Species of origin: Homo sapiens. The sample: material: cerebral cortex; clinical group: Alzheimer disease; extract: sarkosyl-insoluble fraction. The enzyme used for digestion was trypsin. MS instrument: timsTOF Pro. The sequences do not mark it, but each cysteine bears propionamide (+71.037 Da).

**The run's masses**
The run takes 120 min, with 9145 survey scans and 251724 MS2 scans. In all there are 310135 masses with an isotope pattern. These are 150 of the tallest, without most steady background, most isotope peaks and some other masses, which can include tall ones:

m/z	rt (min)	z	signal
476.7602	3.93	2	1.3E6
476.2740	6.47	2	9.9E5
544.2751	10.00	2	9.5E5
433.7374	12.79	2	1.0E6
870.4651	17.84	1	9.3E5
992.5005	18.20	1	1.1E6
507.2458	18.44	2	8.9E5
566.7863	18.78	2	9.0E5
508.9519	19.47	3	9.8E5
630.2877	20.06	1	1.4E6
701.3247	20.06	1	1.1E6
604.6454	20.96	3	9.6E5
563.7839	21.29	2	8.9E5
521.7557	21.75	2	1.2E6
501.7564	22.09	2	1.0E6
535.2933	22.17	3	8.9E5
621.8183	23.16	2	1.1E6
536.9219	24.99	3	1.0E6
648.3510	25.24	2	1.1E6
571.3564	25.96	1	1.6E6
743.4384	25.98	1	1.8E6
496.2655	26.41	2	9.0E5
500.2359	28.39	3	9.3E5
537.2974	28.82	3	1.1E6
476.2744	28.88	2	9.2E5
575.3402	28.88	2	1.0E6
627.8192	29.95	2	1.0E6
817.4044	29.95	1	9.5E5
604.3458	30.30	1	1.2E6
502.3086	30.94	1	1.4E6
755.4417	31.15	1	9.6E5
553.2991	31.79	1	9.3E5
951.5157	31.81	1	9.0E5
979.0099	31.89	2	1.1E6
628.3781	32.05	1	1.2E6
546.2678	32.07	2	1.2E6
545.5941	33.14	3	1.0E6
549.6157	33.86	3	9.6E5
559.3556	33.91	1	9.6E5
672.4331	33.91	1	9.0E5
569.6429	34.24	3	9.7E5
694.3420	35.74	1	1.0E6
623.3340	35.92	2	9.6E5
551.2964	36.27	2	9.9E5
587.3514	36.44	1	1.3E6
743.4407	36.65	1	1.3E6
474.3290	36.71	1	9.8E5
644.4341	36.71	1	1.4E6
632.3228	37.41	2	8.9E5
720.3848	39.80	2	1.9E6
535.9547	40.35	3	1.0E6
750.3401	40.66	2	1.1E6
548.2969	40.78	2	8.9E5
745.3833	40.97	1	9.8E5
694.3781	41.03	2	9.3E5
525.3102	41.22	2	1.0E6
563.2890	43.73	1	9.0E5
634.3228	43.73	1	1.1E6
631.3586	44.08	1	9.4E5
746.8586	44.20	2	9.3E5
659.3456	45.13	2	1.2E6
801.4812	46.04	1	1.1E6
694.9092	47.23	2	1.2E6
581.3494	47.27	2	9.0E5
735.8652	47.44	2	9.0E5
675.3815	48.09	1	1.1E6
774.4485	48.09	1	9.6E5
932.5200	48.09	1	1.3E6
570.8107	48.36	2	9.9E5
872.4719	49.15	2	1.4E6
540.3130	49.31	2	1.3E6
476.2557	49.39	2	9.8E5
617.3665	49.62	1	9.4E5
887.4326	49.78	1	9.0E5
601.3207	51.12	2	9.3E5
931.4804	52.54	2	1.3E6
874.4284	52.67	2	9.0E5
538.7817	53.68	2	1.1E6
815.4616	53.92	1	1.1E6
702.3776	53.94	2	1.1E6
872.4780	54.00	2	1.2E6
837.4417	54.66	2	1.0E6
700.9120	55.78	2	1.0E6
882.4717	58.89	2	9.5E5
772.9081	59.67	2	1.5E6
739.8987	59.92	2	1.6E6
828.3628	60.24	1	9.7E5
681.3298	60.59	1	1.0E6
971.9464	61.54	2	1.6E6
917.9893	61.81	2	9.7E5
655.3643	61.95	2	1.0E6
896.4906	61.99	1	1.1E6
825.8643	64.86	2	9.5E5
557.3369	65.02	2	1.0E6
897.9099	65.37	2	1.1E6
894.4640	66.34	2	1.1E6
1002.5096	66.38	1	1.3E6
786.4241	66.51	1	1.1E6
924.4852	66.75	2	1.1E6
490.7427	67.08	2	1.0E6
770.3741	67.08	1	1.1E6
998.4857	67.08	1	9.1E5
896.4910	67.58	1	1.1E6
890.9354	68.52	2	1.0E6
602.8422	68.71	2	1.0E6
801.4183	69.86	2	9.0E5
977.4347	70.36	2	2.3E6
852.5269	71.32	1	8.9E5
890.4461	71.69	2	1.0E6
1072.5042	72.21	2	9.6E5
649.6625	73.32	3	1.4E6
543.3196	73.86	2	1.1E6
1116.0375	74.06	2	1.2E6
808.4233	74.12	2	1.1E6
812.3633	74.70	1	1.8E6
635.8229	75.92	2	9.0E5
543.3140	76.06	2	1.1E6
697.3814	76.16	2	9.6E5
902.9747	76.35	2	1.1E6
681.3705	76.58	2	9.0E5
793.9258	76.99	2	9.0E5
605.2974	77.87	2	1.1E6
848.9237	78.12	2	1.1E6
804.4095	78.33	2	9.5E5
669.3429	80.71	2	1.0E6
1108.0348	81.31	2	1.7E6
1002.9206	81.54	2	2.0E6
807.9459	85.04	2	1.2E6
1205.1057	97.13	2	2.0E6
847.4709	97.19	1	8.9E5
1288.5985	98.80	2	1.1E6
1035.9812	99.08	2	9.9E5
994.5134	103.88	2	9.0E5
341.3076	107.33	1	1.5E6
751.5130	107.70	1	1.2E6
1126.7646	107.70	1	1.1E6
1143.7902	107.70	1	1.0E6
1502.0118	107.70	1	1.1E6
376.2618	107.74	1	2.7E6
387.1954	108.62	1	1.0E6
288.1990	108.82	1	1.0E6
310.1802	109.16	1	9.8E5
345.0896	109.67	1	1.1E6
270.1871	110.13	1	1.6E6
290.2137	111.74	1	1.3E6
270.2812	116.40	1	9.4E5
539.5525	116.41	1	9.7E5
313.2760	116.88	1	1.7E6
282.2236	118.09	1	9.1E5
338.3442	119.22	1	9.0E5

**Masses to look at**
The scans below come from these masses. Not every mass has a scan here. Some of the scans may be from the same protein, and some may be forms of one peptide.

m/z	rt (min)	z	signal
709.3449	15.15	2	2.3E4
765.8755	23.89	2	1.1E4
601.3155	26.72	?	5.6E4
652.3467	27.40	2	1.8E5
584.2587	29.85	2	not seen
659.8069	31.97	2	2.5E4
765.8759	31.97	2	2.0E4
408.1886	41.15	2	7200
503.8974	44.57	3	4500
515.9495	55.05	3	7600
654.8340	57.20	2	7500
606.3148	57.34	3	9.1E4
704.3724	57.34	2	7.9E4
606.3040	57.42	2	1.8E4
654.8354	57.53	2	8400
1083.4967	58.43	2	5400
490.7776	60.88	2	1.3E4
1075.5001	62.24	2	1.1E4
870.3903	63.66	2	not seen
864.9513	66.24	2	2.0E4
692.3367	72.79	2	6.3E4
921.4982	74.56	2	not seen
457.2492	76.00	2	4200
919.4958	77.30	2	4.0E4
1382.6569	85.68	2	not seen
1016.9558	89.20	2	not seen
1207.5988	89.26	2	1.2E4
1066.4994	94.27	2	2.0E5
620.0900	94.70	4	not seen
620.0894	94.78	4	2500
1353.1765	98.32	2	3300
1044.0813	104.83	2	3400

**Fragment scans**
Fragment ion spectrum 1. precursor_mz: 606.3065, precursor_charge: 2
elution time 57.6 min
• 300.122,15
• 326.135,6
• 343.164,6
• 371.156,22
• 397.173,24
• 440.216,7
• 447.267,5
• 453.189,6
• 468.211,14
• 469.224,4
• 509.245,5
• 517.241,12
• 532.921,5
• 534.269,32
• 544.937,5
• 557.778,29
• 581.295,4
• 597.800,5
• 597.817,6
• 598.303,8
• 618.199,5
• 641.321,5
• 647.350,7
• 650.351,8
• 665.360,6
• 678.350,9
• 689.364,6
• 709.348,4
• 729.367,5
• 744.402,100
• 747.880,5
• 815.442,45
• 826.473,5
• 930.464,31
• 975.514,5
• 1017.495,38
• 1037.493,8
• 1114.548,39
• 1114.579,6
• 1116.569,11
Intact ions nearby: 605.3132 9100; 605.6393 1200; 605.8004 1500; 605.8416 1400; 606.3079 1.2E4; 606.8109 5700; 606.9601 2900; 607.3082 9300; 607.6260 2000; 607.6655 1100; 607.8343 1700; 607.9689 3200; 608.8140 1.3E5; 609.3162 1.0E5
Best match: PPSDAPLPFDR
Confidence: very strong, 99%
Protein: Complement C1q tumor necrosis factor-related protein 5 (C1QTNF5, Q9BXJ0)
Ions assigned: y6 744.402; y7 815.442; y10 1114.548; y9 1017.495; y4 534.269; y8 930.464; y10(2+) 557.778; b4 397.173; PSDA internal 371.156; b5 468.211; y4-NH3 517.241; b7 678.350; a7 650.351; b10 1037.493; y5 647.350; a5 440.216; parent-NH3(2+) 597.800; y9(2+) 509.245; PSDAPL internal 581.295

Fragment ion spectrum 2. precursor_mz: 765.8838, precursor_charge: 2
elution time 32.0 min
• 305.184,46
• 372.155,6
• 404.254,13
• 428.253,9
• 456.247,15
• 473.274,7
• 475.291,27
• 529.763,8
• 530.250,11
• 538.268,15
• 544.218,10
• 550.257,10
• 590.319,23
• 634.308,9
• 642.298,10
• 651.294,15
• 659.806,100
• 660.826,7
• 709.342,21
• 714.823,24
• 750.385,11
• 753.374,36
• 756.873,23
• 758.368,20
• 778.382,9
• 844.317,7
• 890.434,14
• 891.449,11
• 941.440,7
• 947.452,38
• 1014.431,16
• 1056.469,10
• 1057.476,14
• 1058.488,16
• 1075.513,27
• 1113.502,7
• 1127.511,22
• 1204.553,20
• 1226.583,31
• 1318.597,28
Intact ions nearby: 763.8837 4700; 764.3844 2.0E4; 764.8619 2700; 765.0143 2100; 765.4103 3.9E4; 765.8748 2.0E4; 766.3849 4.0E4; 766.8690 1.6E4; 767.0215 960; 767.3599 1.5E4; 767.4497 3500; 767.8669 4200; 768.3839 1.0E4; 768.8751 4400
Best match: LVNEQGHYDAVTGK
Confidence: very strong, 99%
Protein: Complement C1q tumor necrosis factor-related protein 5 (C1QTNF5, Q9BXJ0)
Ions assigned: y12(2+) 659.806; y3 305.184; y9 947.452; y7 753.374; b11 1226.583; y12 1318.597; y10 1075.513; y5 475.291; parent-H2O(2+) 756.873; y6 590.319; b10 1127.511; y13(2+) 709.342; y11 1204.553; y10-NH3 1058.488; y12-NH3(2+) 651.294; y10(2+) 538.268; b4 456.247; y8 890.434; y4 404.254; a7 750.385; b9 1056.469; b7 778.382; a4 428.253; b8 941.440

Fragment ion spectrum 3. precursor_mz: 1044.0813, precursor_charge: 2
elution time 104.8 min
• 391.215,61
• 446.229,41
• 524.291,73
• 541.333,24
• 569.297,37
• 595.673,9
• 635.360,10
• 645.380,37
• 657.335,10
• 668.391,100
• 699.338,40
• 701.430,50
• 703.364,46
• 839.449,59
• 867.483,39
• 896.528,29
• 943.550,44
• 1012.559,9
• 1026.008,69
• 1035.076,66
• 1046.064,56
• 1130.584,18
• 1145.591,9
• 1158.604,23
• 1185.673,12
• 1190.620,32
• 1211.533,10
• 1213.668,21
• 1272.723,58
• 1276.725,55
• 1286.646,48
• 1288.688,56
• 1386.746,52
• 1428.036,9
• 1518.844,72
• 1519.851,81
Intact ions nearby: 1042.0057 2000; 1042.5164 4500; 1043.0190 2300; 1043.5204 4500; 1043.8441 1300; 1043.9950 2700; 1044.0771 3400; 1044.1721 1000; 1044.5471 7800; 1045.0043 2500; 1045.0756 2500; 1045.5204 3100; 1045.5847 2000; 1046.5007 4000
Best match: NALGNVFVSELLETLAQLR
Confidence: strong, 90%
Protein: Enoyl-CoA hydratase domain-containing protein 2, mitochondrial (ECHDC2, Q86YB7)
Ions assigned: y13 isotope 1519.851; y13 1518.844; parent-H2O(2+) 1035.076; y11 1272.723; b13 1386.746; y6 701.430; y8 943.550; b7-NH3 699.338; b6 569.297; y10 1185.673

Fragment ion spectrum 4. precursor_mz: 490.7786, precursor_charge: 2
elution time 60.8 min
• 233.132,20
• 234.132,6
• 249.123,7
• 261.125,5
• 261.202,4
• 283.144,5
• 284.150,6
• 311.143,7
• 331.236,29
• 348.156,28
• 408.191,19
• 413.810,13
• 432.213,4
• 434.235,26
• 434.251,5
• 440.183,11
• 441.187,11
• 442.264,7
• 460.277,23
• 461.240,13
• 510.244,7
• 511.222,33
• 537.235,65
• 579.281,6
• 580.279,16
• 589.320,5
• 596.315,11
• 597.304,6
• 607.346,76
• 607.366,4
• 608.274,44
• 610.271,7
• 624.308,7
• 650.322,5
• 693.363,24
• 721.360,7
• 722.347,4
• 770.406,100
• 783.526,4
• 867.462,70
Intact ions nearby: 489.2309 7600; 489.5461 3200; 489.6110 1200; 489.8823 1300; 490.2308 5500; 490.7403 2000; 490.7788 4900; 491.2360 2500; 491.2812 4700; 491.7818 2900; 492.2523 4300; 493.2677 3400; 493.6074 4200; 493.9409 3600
Best match: IPYFEALK
Confidence: very strong, 99%
Protein: Rho GTPase-activating protein 35 (ARHGAP35, Q9NRY4)
Ions assigned: y6 770.406; y5 607.346; y7 867.462; PYFE internal 537.235; PYFEA internal 608.274; YFEA internal 511.222; y3 331.236; FEA internal 348.156; y7(2+) 434.235; a6 693.363; y4 460.277; PYF internal 408.191; FEAL internal 461.240; YFE internal 440.183; b6 721.360; y4-H2O 442.264; PY internal 261.125; b5 650.322

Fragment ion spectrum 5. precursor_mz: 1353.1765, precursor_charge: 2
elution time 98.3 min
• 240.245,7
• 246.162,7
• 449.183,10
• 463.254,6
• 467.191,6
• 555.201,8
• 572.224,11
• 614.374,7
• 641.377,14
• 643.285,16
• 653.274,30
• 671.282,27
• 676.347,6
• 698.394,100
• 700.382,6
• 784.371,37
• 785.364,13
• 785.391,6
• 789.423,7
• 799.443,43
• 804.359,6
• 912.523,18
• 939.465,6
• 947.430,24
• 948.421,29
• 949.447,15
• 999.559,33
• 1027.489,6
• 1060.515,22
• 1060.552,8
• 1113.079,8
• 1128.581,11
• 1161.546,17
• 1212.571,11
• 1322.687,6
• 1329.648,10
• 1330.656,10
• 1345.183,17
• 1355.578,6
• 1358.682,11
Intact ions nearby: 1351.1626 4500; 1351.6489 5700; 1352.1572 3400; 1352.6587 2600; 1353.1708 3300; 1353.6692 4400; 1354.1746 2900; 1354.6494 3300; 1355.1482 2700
Best match: [-17.0265]-QGAACSVLYLTSVETESLTGPQAVAR
Confidence: very strong, 99%
Protein: Tensin-2 (TNS2, Q63HR2)
Ions assigned: y7 698.394; y8 799.443; b8 784.371; y10 999.559; b7-H2O 653.274; b7 671.282; b9 947.430; b10 1060.515; y9 912.523; b11 1161.546; a7 643.285; y6 641.377; y13 1358.682; y11 1128.581; b6 572.224; b13-NH3 1330.656; b13-H2O 1329.648; SVLY internal 463.254

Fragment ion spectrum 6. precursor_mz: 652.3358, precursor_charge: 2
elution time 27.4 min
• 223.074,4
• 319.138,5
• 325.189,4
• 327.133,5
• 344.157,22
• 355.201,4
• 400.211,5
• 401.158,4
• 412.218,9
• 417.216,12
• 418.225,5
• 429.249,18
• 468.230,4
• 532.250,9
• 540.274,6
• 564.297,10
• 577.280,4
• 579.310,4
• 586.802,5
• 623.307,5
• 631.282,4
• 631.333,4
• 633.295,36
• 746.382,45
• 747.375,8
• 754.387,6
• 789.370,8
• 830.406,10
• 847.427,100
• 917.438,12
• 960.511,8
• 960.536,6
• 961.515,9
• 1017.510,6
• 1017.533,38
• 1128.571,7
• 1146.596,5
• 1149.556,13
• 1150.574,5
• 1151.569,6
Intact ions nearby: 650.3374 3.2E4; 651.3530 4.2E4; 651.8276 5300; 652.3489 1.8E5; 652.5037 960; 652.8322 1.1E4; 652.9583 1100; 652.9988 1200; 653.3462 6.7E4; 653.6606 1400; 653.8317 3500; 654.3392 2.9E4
Best match: SAQGITLTDNQR
Confidence: very strong, 99%
Protein: Tensin-2 (TNS2, Q63HR2) (or a close relative)
Ions assigned: y7 847.427; y6 746.382; y9 1017.533; y5 633.295; b4 344.157; y3 417.216; y7-NH3 830.406; y10-H2O(2+) 564.297; y4 532.250; y8 isotope 961.515; y8 960.511; y10-NH3 1128.571; b6-H2O 540.274; b4-NH3 327.133

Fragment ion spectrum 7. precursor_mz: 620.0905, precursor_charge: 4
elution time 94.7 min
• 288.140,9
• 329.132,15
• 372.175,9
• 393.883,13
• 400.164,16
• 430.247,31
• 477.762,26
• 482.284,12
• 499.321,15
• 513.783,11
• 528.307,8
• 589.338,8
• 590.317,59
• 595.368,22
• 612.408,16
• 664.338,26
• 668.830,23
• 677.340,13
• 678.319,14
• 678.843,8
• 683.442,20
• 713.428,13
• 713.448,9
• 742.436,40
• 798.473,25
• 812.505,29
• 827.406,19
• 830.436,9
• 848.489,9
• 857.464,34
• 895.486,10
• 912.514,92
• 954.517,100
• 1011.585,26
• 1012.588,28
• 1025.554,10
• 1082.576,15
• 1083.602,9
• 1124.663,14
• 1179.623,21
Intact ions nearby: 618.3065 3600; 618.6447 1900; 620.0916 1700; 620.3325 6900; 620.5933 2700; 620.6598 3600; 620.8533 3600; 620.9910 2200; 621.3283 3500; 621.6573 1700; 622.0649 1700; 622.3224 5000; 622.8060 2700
Best match: KGTVLLADNVICPGAPDFLAHVR
Confidence: very strong, 99%
Protein: Catechol O-methyltransferase (COMT, P21964)
Ions assigned: y8 954.517; b9 912.514; y11(2+) 590.317; y6 742.436; y7 857.464; b10 isotope 1012.588; y8(2+) 477.762; b10 1011.585; b8 798.473; y12-NH3(2+) 668.830; y5 595.368; y11 1179.623; b7 683.442; CPGA internal 400.164; b6 612.408; y10 1082.576; b5 499.321; b11 1124.663; y12(2+) 677.340; y11(3+) 393.883; y4 482.284; y9 1025.554; b9-NH3 895.486; IC internal 288.140

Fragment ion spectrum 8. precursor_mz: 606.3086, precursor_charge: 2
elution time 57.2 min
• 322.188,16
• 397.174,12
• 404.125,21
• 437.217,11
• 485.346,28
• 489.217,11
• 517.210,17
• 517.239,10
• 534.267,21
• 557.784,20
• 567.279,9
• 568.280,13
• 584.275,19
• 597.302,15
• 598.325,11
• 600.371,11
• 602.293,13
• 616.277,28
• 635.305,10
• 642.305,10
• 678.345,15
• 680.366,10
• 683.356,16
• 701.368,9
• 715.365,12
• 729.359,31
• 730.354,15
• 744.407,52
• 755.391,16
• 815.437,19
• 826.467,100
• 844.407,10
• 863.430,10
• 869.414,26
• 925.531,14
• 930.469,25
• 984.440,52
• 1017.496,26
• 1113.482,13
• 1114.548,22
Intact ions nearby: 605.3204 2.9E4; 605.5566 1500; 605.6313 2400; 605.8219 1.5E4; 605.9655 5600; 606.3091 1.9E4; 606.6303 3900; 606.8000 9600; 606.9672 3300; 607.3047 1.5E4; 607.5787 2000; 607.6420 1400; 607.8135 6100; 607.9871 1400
Same precursor as scan 1 and at about the same time. The peaks in common include that scan's b7, y4, y6, y7, y8, y9, y10 and y10(2+).
Best match: PPSDAPLPFDR
Confidence: very strong, 99%
Protein: Complement C1q tumor necrosis factor-related protein 5 (C1QTNF5, Q9BXJ0)
Ions assigned: y6 744.407; y9 1017.496; y8 930.469; y10 1114.548; y4 534.267; y10(2+) 557.784; y7 815.437; b7 678.345; parent-H2O(2+) 597.302; b4 397.174; y3 437.217; y4-NH3 517.239

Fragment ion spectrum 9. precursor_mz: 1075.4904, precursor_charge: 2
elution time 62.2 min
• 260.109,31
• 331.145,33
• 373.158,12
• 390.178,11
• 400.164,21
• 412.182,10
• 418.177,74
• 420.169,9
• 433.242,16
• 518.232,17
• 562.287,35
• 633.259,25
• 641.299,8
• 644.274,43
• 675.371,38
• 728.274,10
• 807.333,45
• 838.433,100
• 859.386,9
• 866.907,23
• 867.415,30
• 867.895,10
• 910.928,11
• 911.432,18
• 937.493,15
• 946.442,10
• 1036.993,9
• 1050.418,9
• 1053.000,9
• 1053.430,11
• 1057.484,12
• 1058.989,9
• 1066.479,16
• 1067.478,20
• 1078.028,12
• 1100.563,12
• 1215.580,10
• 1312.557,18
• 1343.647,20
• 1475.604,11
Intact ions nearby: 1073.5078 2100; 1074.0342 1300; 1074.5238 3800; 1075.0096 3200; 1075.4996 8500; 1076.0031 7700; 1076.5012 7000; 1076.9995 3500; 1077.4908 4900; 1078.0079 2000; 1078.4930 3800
Best match: MQASPEYQDYVYLEGTQK
Confidence: very strong, 99%
Protein: Rho GTPase-activating protein 35 (ARHGAP35, Q9NRY4)
Ions assigned: y7 838.433; b4 418.177; b7 807.333; b6 644.274; y6 675.371; y5 562.287; b3 331.145; b2 260.109; y14(2+) isotope 867.415; y14(2+) 866.907; b4-H2O 400.164; y11 1343.647; b11 1312.557; parent-H2O(2+) 1066.479; y4 433.242; y8 937.493; y9 1100.563; b12 1475.604; y10 1215.580; b9 1050.418

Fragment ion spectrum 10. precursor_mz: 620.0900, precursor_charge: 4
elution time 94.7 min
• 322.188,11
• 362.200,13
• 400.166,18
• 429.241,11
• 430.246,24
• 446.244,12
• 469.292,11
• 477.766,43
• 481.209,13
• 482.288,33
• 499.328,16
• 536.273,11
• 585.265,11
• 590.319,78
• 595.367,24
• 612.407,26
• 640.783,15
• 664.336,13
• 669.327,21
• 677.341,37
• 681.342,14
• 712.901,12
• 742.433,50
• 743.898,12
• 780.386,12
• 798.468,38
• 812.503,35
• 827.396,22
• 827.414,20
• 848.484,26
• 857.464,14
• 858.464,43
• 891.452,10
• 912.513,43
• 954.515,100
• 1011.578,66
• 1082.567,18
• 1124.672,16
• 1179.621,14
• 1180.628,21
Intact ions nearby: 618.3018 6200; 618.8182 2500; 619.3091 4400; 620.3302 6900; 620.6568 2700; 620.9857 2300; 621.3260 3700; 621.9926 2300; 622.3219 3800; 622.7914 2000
The same precursor as scan 7 and at about the same time. Shared peaks include scan 7's y6, y7, y8, y8(2+), y10, y11, y11(2+) and y12(2+).
Best match: KGTVLLADNVICPGAPDFLAHVR
Confidence: very strong, 99%
Protein: Catechol O-methyltransferase (COMT, P21964)
Ions assigned: y8 954.515; y11(2+) 590.319; b10 1011.578; y6 742.433; y8(2+) 477.766; b9 912.513; b8 798.468; y12(2+) 677.341; y4 482.288; b6 612.407; y5 595.367; CPGA internal 400.166; y10 1082.567; b5 499.328; b11 1124.672; y11 1179.621; y7 857.464; LAH internal 322.188; PGAPDF internal 585.265; y7(2+) 429.241

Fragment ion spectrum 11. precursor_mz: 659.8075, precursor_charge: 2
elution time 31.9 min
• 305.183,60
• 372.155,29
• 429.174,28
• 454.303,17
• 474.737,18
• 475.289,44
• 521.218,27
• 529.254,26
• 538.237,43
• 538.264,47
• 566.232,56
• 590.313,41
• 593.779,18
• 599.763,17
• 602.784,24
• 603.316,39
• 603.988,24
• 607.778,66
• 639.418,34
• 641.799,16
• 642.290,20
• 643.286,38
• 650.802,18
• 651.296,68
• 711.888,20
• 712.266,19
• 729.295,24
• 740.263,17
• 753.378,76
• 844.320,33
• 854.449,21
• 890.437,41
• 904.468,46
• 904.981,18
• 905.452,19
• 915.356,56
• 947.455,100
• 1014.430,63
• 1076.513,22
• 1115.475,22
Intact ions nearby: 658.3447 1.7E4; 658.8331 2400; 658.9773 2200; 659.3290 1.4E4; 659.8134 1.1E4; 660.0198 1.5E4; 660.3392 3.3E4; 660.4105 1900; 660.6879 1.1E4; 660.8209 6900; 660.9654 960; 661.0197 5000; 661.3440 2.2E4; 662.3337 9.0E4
Relative to scan 2, the neutral mass is about 212.15 Da lighter. The two peak together, so the shorter may have broken off the longer in the ion source. The peaks in common include that scan's y3, y5, y6, y7, y8, y9 and y10(2+). Shifted by that mass: scan 2's b7 to 566.232 (b5 here), b8 to 729.295 (b6 here), b9 to 844.320 (b7 here), b10 to 915.356 (b8 here), b11 to 1014.430 (b9 here).
Best match: NEQGHYDAVTGK
Confidence: very strong, 99%
Protein: Complement C1q tumor necrosis factor-related protein 5 (C1QTNF5, Q9BXJ0)
Ions assigned: y9 947.455; y7 753.378; parent-NH3(2+) 651.296; b9 1014.430; y3 305.183; b8 915.356; b5 566.232; y10(2+) 538.264; y5 475.289; a5 538.237; y6 590.313; y8 890.437; b7 844.320; b3 372.155; b4 429.174; y10-H2O(2+) 529.254; y11(2+) 602.784; b6 729.295; b10 1115.475; b6-NH3 712.266; y11-H2O(2+) 593.779; parent-H2O(2+) 650.802

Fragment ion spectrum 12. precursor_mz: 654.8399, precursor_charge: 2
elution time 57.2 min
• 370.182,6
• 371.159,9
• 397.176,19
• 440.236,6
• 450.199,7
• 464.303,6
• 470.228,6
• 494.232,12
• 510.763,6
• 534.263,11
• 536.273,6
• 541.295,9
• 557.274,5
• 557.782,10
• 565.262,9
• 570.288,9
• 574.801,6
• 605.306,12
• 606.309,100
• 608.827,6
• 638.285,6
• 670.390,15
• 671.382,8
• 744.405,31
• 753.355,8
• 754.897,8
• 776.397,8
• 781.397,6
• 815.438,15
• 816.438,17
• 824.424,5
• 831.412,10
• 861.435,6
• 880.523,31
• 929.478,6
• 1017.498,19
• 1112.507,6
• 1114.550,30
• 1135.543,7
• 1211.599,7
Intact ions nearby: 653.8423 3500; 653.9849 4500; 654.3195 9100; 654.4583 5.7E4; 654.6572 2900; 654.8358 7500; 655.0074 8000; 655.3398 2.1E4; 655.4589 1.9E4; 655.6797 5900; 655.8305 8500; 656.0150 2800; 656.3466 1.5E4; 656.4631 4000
Against scan 8, the neutral mass is about 97.06 Da heavier. Recurring here: that scan's y4, y6, y7, y9, y10 and y10(2+). Shifted by that mass: that scan's b4 to 494.232 (b5 here).
Best match: PPPSDAPLPFDR
Confidence: very strong, 99%
Protein: Complement C1q tumor necrosis factor-related protein 5 (C1QTNF5, Q9BXJ0)
Ions assigned: y11(2+) 606.309; y6 744.405; y10 1114.550; y9 1017.498; y7 815.438; b5 494.232; y4 534.263; y10(2+) 557.782; PSDA internal 371.159; b6 565.262; PLPFD internal 570.288; y11 1211.599

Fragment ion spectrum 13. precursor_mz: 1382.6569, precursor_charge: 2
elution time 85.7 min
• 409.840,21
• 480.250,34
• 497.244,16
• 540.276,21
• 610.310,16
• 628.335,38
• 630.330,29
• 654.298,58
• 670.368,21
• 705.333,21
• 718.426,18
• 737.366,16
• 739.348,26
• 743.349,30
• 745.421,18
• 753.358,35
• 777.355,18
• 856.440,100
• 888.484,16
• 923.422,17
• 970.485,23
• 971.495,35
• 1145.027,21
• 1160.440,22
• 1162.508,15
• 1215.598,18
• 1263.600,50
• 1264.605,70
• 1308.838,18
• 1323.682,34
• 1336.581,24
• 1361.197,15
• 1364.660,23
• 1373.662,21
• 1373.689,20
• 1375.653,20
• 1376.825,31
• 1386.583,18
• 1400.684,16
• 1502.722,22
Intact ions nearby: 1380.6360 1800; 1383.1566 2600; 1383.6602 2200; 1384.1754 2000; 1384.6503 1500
Best match: IDATQVEVNPFGETPEGQVVCFDAK
Confidence: strong, 90%
Protein: Succinate--CoA ligase [GDP-forming] subunit beta, mitochondrial (SUCLG2, Q96I99)
Ions assigned: b8 856.440; y11 isotope 1264.605; y5 654.298; y11 1263.600; b6 628.335; y6 753.358; y4 480.250; b7-H2O 739.348; y12 1364.660; b9 970.485; parent-H2O(2+) 1373.662; b13 1400.684; b6-H2O 610.310

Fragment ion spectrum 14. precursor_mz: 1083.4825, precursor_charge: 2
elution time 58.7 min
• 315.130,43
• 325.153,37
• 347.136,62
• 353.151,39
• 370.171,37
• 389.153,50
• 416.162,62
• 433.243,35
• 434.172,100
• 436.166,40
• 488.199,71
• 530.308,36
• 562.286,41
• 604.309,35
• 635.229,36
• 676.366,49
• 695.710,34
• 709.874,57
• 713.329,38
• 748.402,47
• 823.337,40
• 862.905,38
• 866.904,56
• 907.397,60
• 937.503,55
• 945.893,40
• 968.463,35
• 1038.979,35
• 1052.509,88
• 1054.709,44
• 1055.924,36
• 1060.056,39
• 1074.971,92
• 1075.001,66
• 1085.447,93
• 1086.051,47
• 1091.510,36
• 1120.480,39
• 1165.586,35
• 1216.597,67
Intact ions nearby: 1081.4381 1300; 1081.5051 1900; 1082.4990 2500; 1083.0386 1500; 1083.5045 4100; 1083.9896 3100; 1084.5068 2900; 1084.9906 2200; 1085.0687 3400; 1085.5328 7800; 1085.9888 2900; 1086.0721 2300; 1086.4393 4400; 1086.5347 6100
Against scan 9, this peptide measures about 15.98 Da heavier. Recurring here: that scan's y4, y5, y8 and y14(2+). Shifted by that mass: that scan's b3 to 347.136, b4 to 434.172.
Best match: M[+15.9949]QASPEYQDYVYLEGTQK
Confidence: strong, 90%
Protein: Rho GTPase-activating protein 35 (ARHGAP35, Q9NRY4)
Ions assigned: b4 434.172; parent-NH3(2+) 1074.971; b3 347.136; b4-H2O 416.162; y14(2+) 866.904; y8 937.503; y5 562.286; b7 823.337; b4-CH4SO 370.171; y4 433.243

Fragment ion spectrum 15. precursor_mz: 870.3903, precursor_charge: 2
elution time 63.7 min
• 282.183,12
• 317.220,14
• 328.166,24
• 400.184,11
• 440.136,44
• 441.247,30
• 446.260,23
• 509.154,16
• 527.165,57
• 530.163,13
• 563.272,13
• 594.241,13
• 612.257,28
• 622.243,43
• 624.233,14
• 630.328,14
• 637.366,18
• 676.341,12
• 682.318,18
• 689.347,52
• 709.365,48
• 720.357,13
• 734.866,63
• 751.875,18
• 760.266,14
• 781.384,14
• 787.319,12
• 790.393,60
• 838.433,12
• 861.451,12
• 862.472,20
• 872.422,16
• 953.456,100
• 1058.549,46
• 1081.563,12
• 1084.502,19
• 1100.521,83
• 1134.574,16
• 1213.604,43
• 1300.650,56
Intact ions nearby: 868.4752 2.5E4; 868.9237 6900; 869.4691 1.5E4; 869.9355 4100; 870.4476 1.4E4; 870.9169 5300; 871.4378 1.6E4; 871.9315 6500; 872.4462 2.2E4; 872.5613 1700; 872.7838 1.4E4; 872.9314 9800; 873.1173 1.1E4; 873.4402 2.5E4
Best match: unknown

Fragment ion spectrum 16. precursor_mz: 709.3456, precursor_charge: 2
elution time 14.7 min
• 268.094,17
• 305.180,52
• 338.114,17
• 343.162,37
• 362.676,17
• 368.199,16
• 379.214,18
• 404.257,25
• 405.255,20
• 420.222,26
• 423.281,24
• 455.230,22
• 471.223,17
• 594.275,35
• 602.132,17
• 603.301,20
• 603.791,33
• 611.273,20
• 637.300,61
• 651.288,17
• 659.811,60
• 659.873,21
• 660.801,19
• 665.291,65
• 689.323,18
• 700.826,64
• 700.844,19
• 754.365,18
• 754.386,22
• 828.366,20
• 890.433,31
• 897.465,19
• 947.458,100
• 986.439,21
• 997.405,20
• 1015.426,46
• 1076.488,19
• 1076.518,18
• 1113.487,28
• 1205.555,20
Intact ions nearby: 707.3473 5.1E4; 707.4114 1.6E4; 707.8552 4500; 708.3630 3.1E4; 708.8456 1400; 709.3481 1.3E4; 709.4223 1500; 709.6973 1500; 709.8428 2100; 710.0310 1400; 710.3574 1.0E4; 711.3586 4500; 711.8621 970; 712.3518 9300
Compared with scan 11, this peptide measures about 99.08 Da heavier. Shared peaks include scan 11's y3, y8 and y9. Shifted by that mass: scan 11's b3 to 471.223 (b4 here), b6 to 828.366 (b7 here), b9 to 1113.487 (b10 here).
Best match: VNEQGHYDAVTGK
Confidence: very strong, 99%
Protein: Complement C1q tumor necrosis factor-related protein 5 (C1QTNF5, Q9BXJ0)
Ions assigned: y9 947.458; b6 665.291; parent-NH3(2+) 700.826; y12(2+) 659.811; y3 305.180; b3 343.162; y11-NH3(2+) 594.275; y8 890.433; b10 1113.487; y4 404.257; b9-NH3 997.405; b7 828.366; y12-NH3(2+) 651.288; b4 471.223

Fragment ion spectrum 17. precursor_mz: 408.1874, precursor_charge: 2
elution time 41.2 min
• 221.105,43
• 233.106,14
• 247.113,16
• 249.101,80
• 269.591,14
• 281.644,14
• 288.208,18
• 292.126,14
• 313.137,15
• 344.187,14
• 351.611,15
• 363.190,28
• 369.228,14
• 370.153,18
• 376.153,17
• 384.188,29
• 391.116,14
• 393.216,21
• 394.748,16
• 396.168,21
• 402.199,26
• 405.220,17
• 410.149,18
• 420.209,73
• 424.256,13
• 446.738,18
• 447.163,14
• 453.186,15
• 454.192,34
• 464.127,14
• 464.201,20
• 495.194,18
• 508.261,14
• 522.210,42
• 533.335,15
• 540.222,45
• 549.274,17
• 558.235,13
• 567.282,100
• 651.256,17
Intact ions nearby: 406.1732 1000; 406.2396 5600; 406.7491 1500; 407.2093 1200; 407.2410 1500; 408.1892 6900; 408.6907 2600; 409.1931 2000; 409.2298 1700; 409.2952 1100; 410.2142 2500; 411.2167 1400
Best match: no confident match

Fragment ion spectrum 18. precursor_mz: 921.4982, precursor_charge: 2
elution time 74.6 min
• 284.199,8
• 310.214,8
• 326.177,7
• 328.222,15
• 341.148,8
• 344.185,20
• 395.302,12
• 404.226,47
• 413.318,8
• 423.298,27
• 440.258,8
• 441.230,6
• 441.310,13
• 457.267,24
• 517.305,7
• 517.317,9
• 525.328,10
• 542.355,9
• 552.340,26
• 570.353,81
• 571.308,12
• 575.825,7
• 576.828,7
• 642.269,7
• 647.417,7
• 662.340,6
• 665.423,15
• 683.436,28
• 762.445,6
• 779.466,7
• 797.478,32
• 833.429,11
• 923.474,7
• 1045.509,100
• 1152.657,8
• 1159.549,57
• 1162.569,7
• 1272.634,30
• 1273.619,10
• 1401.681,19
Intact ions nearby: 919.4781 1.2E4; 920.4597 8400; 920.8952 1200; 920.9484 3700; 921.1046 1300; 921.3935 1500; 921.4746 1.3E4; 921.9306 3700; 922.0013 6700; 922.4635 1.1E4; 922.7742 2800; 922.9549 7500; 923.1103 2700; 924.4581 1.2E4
Best match: LITIEINPDCAAITQR
Confidence: very strong, 99%
Protein: Catechol O-methyltransferase (COMT, P21964)
Ions assigned: y9 1045.509; b5 570.353; y10 1159.549; y3 404.226; b7 797.478; y11 1272.634; b6 683.436; b4-H2O 423.298; b5-H2O 552.340; ITIE internal 457.267; TIE internal 344.185; y12 1401.681; b3 328.222; b6-H2O 665.423; b4 441.310; y7 833.429; a5 542.355; b3-H2O 310.214; y4 517.305; b7-H2O 779.466

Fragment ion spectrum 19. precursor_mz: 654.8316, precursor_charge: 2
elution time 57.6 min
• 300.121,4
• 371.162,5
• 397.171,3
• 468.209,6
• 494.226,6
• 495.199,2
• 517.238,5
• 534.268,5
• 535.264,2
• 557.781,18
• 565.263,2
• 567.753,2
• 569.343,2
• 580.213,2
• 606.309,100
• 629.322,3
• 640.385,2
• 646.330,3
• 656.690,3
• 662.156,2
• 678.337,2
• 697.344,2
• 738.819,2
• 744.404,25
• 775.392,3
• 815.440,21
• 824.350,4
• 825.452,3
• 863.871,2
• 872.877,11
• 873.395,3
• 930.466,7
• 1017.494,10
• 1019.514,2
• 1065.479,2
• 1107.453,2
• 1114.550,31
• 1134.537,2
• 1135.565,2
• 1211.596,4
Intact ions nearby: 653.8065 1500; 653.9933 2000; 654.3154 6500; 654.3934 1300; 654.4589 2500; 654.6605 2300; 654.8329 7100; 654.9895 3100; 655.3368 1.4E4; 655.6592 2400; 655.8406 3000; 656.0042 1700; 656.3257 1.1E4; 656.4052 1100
The same precursor as scan 12 and at about the same time. Shared peaks include that scan's y4, y6, y7, y9, y10, y10(2+), y11 and y11(2+).
Best match: PPPSDAPLPFDR
Confidence: very strong, 99%
Protein: Complement C1q tumor necrosis factor-related protein 5 (C1QTNF5, Q9BXJ0)
Ions assigned: y11(2+) 606.309; y10 1114.550; y6 744.404; y7 815.440; y10(2+) 557.781; y9 1017.494; y8 930.466; b5 494.226; PPSDA internal 468.209; y4-NH3 517.238; y4 534.268; PSD internal 300.121; y11 1211.596; PPSD internal 397.171; b8 775.392; parent-NH3(2+) 646.330; b6 565.263; b10 1019.514; b11 1134.537

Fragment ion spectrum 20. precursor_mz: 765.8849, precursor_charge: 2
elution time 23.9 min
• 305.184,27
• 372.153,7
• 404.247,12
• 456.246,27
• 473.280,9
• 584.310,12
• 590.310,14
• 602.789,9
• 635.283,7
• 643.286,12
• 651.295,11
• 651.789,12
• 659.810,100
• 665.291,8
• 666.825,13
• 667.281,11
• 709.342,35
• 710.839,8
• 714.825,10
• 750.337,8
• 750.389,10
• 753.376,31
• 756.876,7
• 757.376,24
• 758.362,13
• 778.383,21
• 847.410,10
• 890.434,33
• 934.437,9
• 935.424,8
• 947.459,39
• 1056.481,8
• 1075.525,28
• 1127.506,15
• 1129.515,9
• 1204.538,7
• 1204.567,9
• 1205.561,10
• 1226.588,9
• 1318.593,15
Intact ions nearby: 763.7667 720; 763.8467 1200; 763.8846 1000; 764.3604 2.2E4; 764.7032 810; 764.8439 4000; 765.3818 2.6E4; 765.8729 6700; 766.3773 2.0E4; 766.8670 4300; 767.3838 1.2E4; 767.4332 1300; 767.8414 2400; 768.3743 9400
Same precursor as scan 2, but 8 min earlier. Shared peaks include that scan's y7, y8, y9, y10, y11, y12, y12(2+) and y13(2+).
Best match: LVNEQGHYDAVTGK
Confidence: very strong, 99%
Protein: Complement C1q tumor necrosis factor-related protein 5 (C1QTNF5, Q9BXJ0)
Ions assigned: y12(2+) 659.810; y9 947.459; y13(2+) 709.342; y8 890.434; y7 753.376; y10 1075.525; y3 305.184; b4 456.246; parent-NH3(2+) 757.376; b7 778.383; b10 1127.506; y12 1318.593; y6 590.310; b5 584.310; y4 404.247; y12-NH3(2+) 651.295; a7 750.389; y11 isotope 1205.561; y11 1204.567; y11(2+) 602.789; b11 1226.588; b9 1056.481; parent-H2O(2+) 756.876; NEQ internal 372.153

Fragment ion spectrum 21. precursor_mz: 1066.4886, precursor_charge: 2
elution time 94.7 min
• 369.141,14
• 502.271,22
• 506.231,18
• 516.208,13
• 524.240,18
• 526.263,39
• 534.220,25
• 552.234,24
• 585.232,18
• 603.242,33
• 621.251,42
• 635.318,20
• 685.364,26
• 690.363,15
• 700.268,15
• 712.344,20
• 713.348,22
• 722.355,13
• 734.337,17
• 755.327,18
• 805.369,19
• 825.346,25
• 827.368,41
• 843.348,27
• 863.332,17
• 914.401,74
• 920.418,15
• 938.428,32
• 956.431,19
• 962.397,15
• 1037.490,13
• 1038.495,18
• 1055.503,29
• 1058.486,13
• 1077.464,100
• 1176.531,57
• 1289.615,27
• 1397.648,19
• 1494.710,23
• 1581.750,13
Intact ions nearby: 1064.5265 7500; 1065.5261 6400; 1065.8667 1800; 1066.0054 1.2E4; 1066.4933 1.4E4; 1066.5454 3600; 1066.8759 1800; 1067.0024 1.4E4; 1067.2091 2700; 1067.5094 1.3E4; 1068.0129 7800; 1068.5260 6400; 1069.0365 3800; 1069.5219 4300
Best match: TDSTFSGFLVYSDWHSSPV
Confidence: strong, 90%
Protein: Complement C1q tumor necrosis factor-related protein 5 (C1QTNF5, Q9BXJ0)
Ions assigned: y9 1077.464; y8 914.401; y10 1176.531; b6-H2O 621.251; y7 827.368; y5 526.263; b9-H2O 938.428; b10 1055.503; y11 1289.615; b8 843.348; b5-H2O 534.220; b8-H2O 825.346; b5 552.234; y6 712.344; b9 956.431; b10-H2O 1037.490

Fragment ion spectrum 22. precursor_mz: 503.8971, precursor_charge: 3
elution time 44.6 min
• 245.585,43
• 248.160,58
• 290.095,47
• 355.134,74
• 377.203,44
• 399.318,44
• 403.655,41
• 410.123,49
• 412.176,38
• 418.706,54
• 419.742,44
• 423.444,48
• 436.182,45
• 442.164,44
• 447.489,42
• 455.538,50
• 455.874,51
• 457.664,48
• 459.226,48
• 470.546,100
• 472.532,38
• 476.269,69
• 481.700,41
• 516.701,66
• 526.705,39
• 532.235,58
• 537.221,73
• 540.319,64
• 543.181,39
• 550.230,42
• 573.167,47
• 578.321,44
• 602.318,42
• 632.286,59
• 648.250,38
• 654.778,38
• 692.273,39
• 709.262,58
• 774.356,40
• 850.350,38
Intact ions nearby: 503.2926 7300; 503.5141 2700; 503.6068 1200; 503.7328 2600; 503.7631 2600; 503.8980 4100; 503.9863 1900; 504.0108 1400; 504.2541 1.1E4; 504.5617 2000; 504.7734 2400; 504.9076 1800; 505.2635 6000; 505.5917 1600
Best match: not identified

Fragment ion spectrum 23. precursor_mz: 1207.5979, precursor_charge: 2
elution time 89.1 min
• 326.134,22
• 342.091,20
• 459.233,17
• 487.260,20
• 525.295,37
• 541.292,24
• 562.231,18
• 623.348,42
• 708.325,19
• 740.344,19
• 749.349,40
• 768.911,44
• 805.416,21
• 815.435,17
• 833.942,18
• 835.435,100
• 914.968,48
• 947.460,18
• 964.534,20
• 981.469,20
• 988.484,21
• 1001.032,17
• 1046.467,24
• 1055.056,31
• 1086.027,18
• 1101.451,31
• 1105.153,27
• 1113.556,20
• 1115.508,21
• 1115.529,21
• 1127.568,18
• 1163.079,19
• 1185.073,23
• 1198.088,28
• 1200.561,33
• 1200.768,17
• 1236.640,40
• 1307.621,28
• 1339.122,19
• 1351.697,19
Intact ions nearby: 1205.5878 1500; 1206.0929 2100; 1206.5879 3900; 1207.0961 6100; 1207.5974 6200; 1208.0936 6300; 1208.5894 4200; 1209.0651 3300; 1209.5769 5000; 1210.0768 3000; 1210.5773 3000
Best match: none found

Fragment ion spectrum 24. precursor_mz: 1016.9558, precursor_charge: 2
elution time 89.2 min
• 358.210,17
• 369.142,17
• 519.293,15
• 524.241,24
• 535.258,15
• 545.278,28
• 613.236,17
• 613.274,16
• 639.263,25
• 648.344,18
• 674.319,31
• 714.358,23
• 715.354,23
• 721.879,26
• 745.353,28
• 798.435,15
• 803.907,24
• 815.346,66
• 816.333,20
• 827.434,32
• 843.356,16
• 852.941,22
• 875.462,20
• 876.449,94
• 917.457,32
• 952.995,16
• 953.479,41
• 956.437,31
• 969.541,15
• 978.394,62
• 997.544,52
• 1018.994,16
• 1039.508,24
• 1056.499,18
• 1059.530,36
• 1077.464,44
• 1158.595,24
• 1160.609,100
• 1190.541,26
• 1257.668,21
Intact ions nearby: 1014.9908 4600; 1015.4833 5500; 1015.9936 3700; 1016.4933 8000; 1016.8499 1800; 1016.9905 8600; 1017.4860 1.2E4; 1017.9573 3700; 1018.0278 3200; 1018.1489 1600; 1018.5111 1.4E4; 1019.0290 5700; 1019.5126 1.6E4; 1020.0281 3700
Relative to scan 21, this peptide measures about 99.07 Da lighter. The peaks in common include scan 21's b8 and b9. Shifted by that mass: scan 21's y6 to 613.274 (y5 here), y9 to 978.394 (y8 here), y10 to 1077.464 (y9 here), y11 to 1190.541 (y10 here).
Best match: TDSTFSGFLVYSDWHSSP
Confidence: strong, 90%
Protein: Complement C1q tumor necrosis factor-related protein 5 (C1QTNF5, Q9BXJ0)
Ions assigned: y8 978.394; y9 1077.464; b9 956.437; y10 1190.541; b6 639.263; b8 843.356; y5 613.274

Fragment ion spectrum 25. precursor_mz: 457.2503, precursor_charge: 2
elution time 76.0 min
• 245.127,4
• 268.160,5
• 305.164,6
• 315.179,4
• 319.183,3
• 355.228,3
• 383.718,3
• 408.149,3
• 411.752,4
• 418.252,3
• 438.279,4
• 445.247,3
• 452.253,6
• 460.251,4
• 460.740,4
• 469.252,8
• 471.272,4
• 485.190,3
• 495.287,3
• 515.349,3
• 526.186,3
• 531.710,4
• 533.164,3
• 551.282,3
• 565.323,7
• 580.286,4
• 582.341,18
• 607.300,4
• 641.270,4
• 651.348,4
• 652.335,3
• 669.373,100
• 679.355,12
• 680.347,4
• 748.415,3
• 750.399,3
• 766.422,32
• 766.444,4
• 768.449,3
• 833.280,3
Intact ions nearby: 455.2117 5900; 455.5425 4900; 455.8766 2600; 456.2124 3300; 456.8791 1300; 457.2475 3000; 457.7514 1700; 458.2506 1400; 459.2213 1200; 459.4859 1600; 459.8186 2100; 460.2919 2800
Best match: unidentified

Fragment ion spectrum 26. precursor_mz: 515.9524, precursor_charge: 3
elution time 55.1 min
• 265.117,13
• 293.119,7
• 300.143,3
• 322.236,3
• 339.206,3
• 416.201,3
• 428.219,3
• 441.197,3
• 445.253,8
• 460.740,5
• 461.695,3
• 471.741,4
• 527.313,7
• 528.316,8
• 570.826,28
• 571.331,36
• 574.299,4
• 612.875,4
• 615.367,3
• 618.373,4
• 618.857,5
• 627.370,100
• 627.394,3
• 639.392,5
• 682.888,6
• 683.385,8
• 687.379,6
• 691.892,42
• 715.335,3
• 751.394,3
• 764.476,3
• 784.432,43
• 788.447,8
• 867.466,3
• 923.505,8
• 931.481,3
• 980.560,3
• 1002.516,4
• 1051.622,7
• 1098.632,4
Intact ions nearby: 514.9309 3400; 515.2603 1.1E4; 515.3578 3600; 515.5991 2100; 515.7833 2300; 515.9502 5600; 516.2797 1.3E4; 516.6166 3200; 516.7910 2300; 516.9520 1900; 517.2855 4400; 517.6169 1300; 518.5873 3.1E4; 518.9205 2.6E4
Best match: YELSLRPIEGNVR
Confidence: very strong, 99%
Protein: Rho GTPase-activating protein 35 (ARHGAP35, Q9NRY4)
Ions assigned: y11(2+) 627.370; y7 784.432; y12(2+) 691.892; y10(2+) isotope 571.331; y10(2+) 570.826; a2 265.117; y12-NH3(2+) 683.385; y4 445.253; y8-NH3 923.505; y9(2+) 527.313; y6 687.379; y12-H2O(2+) 682.888; y11-NH3(2+) 618.857; y5 574.299

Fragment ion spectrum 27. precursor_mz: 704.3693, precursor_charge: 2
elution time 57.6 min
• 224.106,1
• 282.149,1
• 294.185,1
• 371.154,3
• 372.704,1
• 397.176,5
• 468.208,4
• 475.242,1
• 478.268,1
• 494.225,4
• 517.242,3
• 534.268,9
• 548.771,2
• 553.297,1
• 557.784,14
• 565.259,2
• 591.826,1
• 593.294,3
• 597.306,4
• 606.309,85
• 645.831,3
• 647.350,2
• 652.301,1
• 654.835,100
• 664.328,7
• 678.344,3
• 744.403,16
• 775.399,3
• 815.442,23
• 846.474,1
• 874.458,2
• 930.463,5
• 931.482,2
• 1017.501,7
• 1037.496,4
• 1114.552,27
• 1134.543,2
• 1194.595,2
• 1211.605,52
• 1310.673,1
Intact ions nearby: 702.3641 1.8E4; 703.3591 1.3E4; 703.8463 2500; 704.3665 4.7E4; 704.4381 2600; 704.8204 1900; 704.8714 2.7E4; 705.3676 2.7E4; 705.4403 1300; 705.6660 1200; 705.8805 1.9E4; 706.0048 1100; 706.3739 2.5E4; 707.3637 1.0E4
Relative to scan 12, this peptide measures about 99.06 Da heavier. Recurring here: scan 12's y4, y6, y7, y9, y10, y10(2+), y11 and y11(2+). Moved by the same mass: that scan's b5 to 593.294 (b6 here), b6 to 664.328 (b7 here).
Best match: VPPPSDAPLPFDR
Confidence: very strong, 99%
Protein: Complement C1q tumor necrosis factor-related protein 5 (C1QTNF5, Q9BXJ0)
Ions assigned: y12(2+) 654.835; y11(2+) 606.309; y11 1211.605; y10 1114.552; y7 815.442; y6 744.403; y10(2+) 557.784; y4 534.268; y9 1017.501; b7 664.328; y8 930.463; PPPSD internal 494.225; y11-H2O(2+) 597.306; PPSDA internal 468.208; b6 593.294; PSDA internal 371.154; y12-H2O(2+) 645.831; y4-NH3 517.242; b9 874.458; PPPSDA internal 565.259; y11-NH3 1194.595; y5 647.350; y10-H2O(2+) 548.771; b3 294.185; a9 846.474; y6(2+) 372.704; b5 478.268

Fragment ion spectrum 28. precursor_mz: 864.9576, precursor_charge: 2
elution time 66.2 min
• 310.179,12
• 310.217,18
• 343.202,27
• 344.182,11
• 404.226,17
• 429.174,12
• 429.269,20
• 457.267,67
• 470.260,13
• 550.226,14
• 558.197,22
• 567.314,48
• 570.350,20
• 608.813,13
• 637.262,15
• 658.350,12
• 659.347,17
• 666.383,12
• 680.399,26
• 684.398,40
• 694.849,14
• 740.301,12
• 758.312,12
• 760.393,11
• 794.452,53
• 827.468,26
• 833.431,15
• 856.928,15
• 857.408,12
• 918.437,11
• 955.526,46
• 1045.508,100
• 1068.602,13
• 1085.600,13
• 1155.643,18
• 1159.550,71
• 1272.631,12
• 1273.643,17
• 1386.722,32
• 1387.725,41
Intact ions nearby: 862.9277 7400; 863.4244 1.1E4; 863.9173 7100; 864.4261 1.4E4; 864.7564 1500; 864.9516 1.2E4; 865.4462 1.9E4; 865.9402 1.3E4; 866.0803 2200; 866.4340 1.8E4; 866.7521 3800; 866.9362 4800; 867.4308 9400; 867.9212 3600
Relative to scan 18, this peptide measures about 113.08 Da lighter. Shared peaks include scan 18's y3, y7, y9, y10 and y11. Shifted by that mass: that scan's b5 to 457.267 (b4 here), b6 to 570.350 (b5 here), b7 to 684.398 (b6 here).
Best match: ITIEINPDCAAITQR
Confidence: strong, 90%
Protein: Catechol O-methyltransferase (COMT, P21964)
Ions assigned: y9 1045.508; y10 1159.550; b4 457.267; b6 684.398; b5 570.350; a4 429.269; b3-H2O 310.217; y11 isotope 1273.643; y3 404.226; y7 833.431; IEIN internal 470.260; b6-H2O 666.383; y11 1272.631; TIE internal 344.182

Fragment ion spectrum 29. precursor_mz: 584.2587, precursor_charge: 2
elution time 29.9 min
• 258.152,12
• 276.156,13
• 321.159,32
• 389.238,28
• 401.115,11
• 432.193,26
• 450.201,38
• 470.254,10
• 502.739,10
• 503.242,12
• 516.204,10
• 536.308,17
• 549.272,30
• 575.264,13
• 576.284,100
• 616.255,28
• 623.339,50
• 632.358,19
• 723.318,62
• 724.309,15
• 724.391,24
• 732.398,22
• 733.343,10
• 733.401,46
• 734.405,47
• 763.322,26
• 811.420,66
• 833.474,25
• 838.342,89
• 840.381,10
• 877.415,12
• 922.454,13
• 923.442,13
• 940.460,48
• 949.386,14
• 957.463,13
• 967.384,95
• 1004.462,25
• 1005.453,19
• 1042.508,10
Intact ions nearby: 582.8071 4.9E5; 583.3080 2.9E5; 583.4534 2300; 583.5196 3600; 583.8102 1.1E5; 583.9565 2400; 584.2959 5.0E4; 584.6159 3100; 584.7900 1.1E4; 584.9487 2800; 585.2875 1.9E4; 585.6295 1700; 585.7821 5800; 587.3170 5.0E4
Best match: SLEDCVECK
Confidence: very strong, 99%
Protein: Rho GTPase-activating protein 35 (ARHGAP35, Q9NRY4)
Ions assigned: y7 967.384; y6 838.342; y5 723.318; y3 450.201; y2 321.159; y4 549.272; y3-H2O 432.193

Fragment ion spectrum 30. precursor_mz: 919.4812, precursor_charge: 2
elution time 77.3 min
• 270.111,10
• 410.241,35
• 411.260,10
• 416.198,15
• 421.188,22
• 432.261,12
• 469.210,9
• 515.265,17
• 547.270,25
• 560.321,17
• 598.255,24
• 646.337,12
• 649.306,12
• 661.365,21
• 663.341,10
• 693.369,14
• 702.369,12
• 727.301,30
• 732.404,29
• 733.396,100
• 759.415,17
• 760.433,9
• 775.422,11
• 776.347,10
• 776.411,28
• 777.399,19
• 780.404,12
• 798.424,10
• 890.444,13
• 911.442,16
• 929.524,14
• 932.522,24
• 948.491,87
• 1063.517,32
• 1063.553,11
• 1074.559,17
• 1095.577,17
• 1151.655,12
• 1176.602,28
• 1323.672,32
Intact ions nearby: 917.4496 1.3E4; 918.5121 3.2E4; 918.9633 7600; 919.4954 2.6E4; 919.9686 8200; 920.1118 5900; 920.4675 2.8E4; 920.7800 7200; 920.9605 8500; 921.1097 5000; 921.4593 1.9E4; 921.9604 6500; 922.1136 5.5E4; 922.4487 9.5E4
Best match: LQCVFLDPASAGIGYGR
Confidence: strong, 90%
Protein: Rho GTPase-activating protein 35 (ARHGAP35, Q9NRY4)
Ions assigned: y10 948.491; y13 1323.672; y11 1063.517; y12 1176.602; CVF internal 421.188; b4 515.265; b3 416.198; y7 693.369; b7 890.444; y8 780.404; b6 775.422
Further peaks fit a co-eluting peptide: EPLM[+15.9949]EEYSIATQVWK, 2+, precursor 920.45. Ions: y3 432.261; y4 560.321; y5 661.365; y6 732.404; y8 932.522; y9 1095.577

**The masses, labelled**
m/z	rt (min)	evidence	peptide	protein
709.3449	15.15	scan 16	VNEQGHYDAVTGK	C1QTNF5
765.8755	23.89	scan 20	LVNEQGHYDAVTGK	C1QTNF5
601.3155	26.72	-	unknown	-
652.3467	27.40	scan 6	SAQGITLTDNQR	TNS2 (or a close relative)
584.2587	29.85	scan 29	SLEDCVECK	ARHGAP35
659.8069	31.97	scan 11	NEQGHYDAVTGK	C1QTNF5
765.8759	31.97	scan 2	LVNEQGHYDAVTGK	C1QTNF5
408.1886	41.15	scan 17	unknown	-
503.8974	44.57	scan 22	unknown	-
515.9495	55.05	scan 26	YELSLRPIEGNVR	ARHGAP35
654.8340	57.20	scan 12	PPPSDAPLPFDR	C1QTNF5
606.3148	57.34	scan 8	PPSDAPLPFDR	C1QTNF5
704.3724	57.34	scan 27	VPPPSDAPLPFDR	C1QTNF5
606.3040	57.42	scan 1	PPSDAPLPFDR	C1QTNF5
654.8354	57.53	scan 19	PPPSDAPLPFDR	C1QTNF5
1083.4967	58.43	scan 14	M[+15.9949]QASPEYQDYVYLEGTQK	ARHGAP35
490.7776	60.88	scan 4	IPYFEALK	ARHGAP35
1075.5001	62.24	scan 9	MQASPEYQDYVYLEGTQK	ARHGAP35
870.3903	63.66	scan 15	unknown	-
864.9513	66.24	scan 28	ITIEINPDCAAITQR	COMT
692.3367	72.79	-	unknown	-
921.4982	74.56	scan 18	LITIEINPDCAAITQR	COMT
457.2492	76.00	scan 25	unknown	-
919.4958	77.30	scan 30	LQCVFLDPASAGIGYGR	ARHGAP35
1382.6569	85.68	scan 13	IDATQVEVNPFGETPEGQVVCFDAK	SUCLG2
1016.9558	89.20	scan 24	TDSTFSGFLVYSDWHSSP	C1QTNF5
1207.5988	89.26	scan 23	unknown	-
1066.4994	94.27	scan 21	TDSTFSGFLVYSDWHSSPV	C1QTNF5
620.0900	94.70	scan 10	KGTVLLADNVICPGAPDFLAHVR	COMT
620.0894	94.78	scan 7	KGTVLLADNVICPGAPDFLAHVR	COMT
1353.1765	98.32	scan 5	[-17.0265]-QGAACSVLYLTSVETESLTGPQAVAR	TNS2
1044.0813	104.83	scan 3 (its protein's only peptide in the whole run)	NALGNVFVSELLETLAQLR	ECHDC2 (rests on one peptide)

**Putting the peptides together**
- Scans 1, 2, 8, 11, 12, 16, 19, 20, 21, 24 and 27: 8 peptides of Complement C1q tumor necrosis factor-related protein 5 (C1QTNF5, Q9BXJ0). These scans cover residues 115-127, 129-142 and 223-241 of its 243 residues.
- Scans 4, 9, 14, 26, 29 and 30: 5 peptides of Rho GTPase-activating protein 35 (ARHGAP35, Q9NRY4). These scans cover residues 82-90, 257-264, 299-316, 633-645 and 728-744 of its 1499 residues.
- Scans 5 and 6: 2 peptides of Tensin-2 (TNS2, Q63HR2). These scans cover residues 1272-1297 and 1319-1330 of its 1409 residues. 1 of the peptides could also come from a close relative.
- Scans 7, 10, 18 and 28: 3 peptides of Catechol O-methyltransferase (COMT, P21964). These scans cover residues 136-151 and 212-234 of its 271 residues.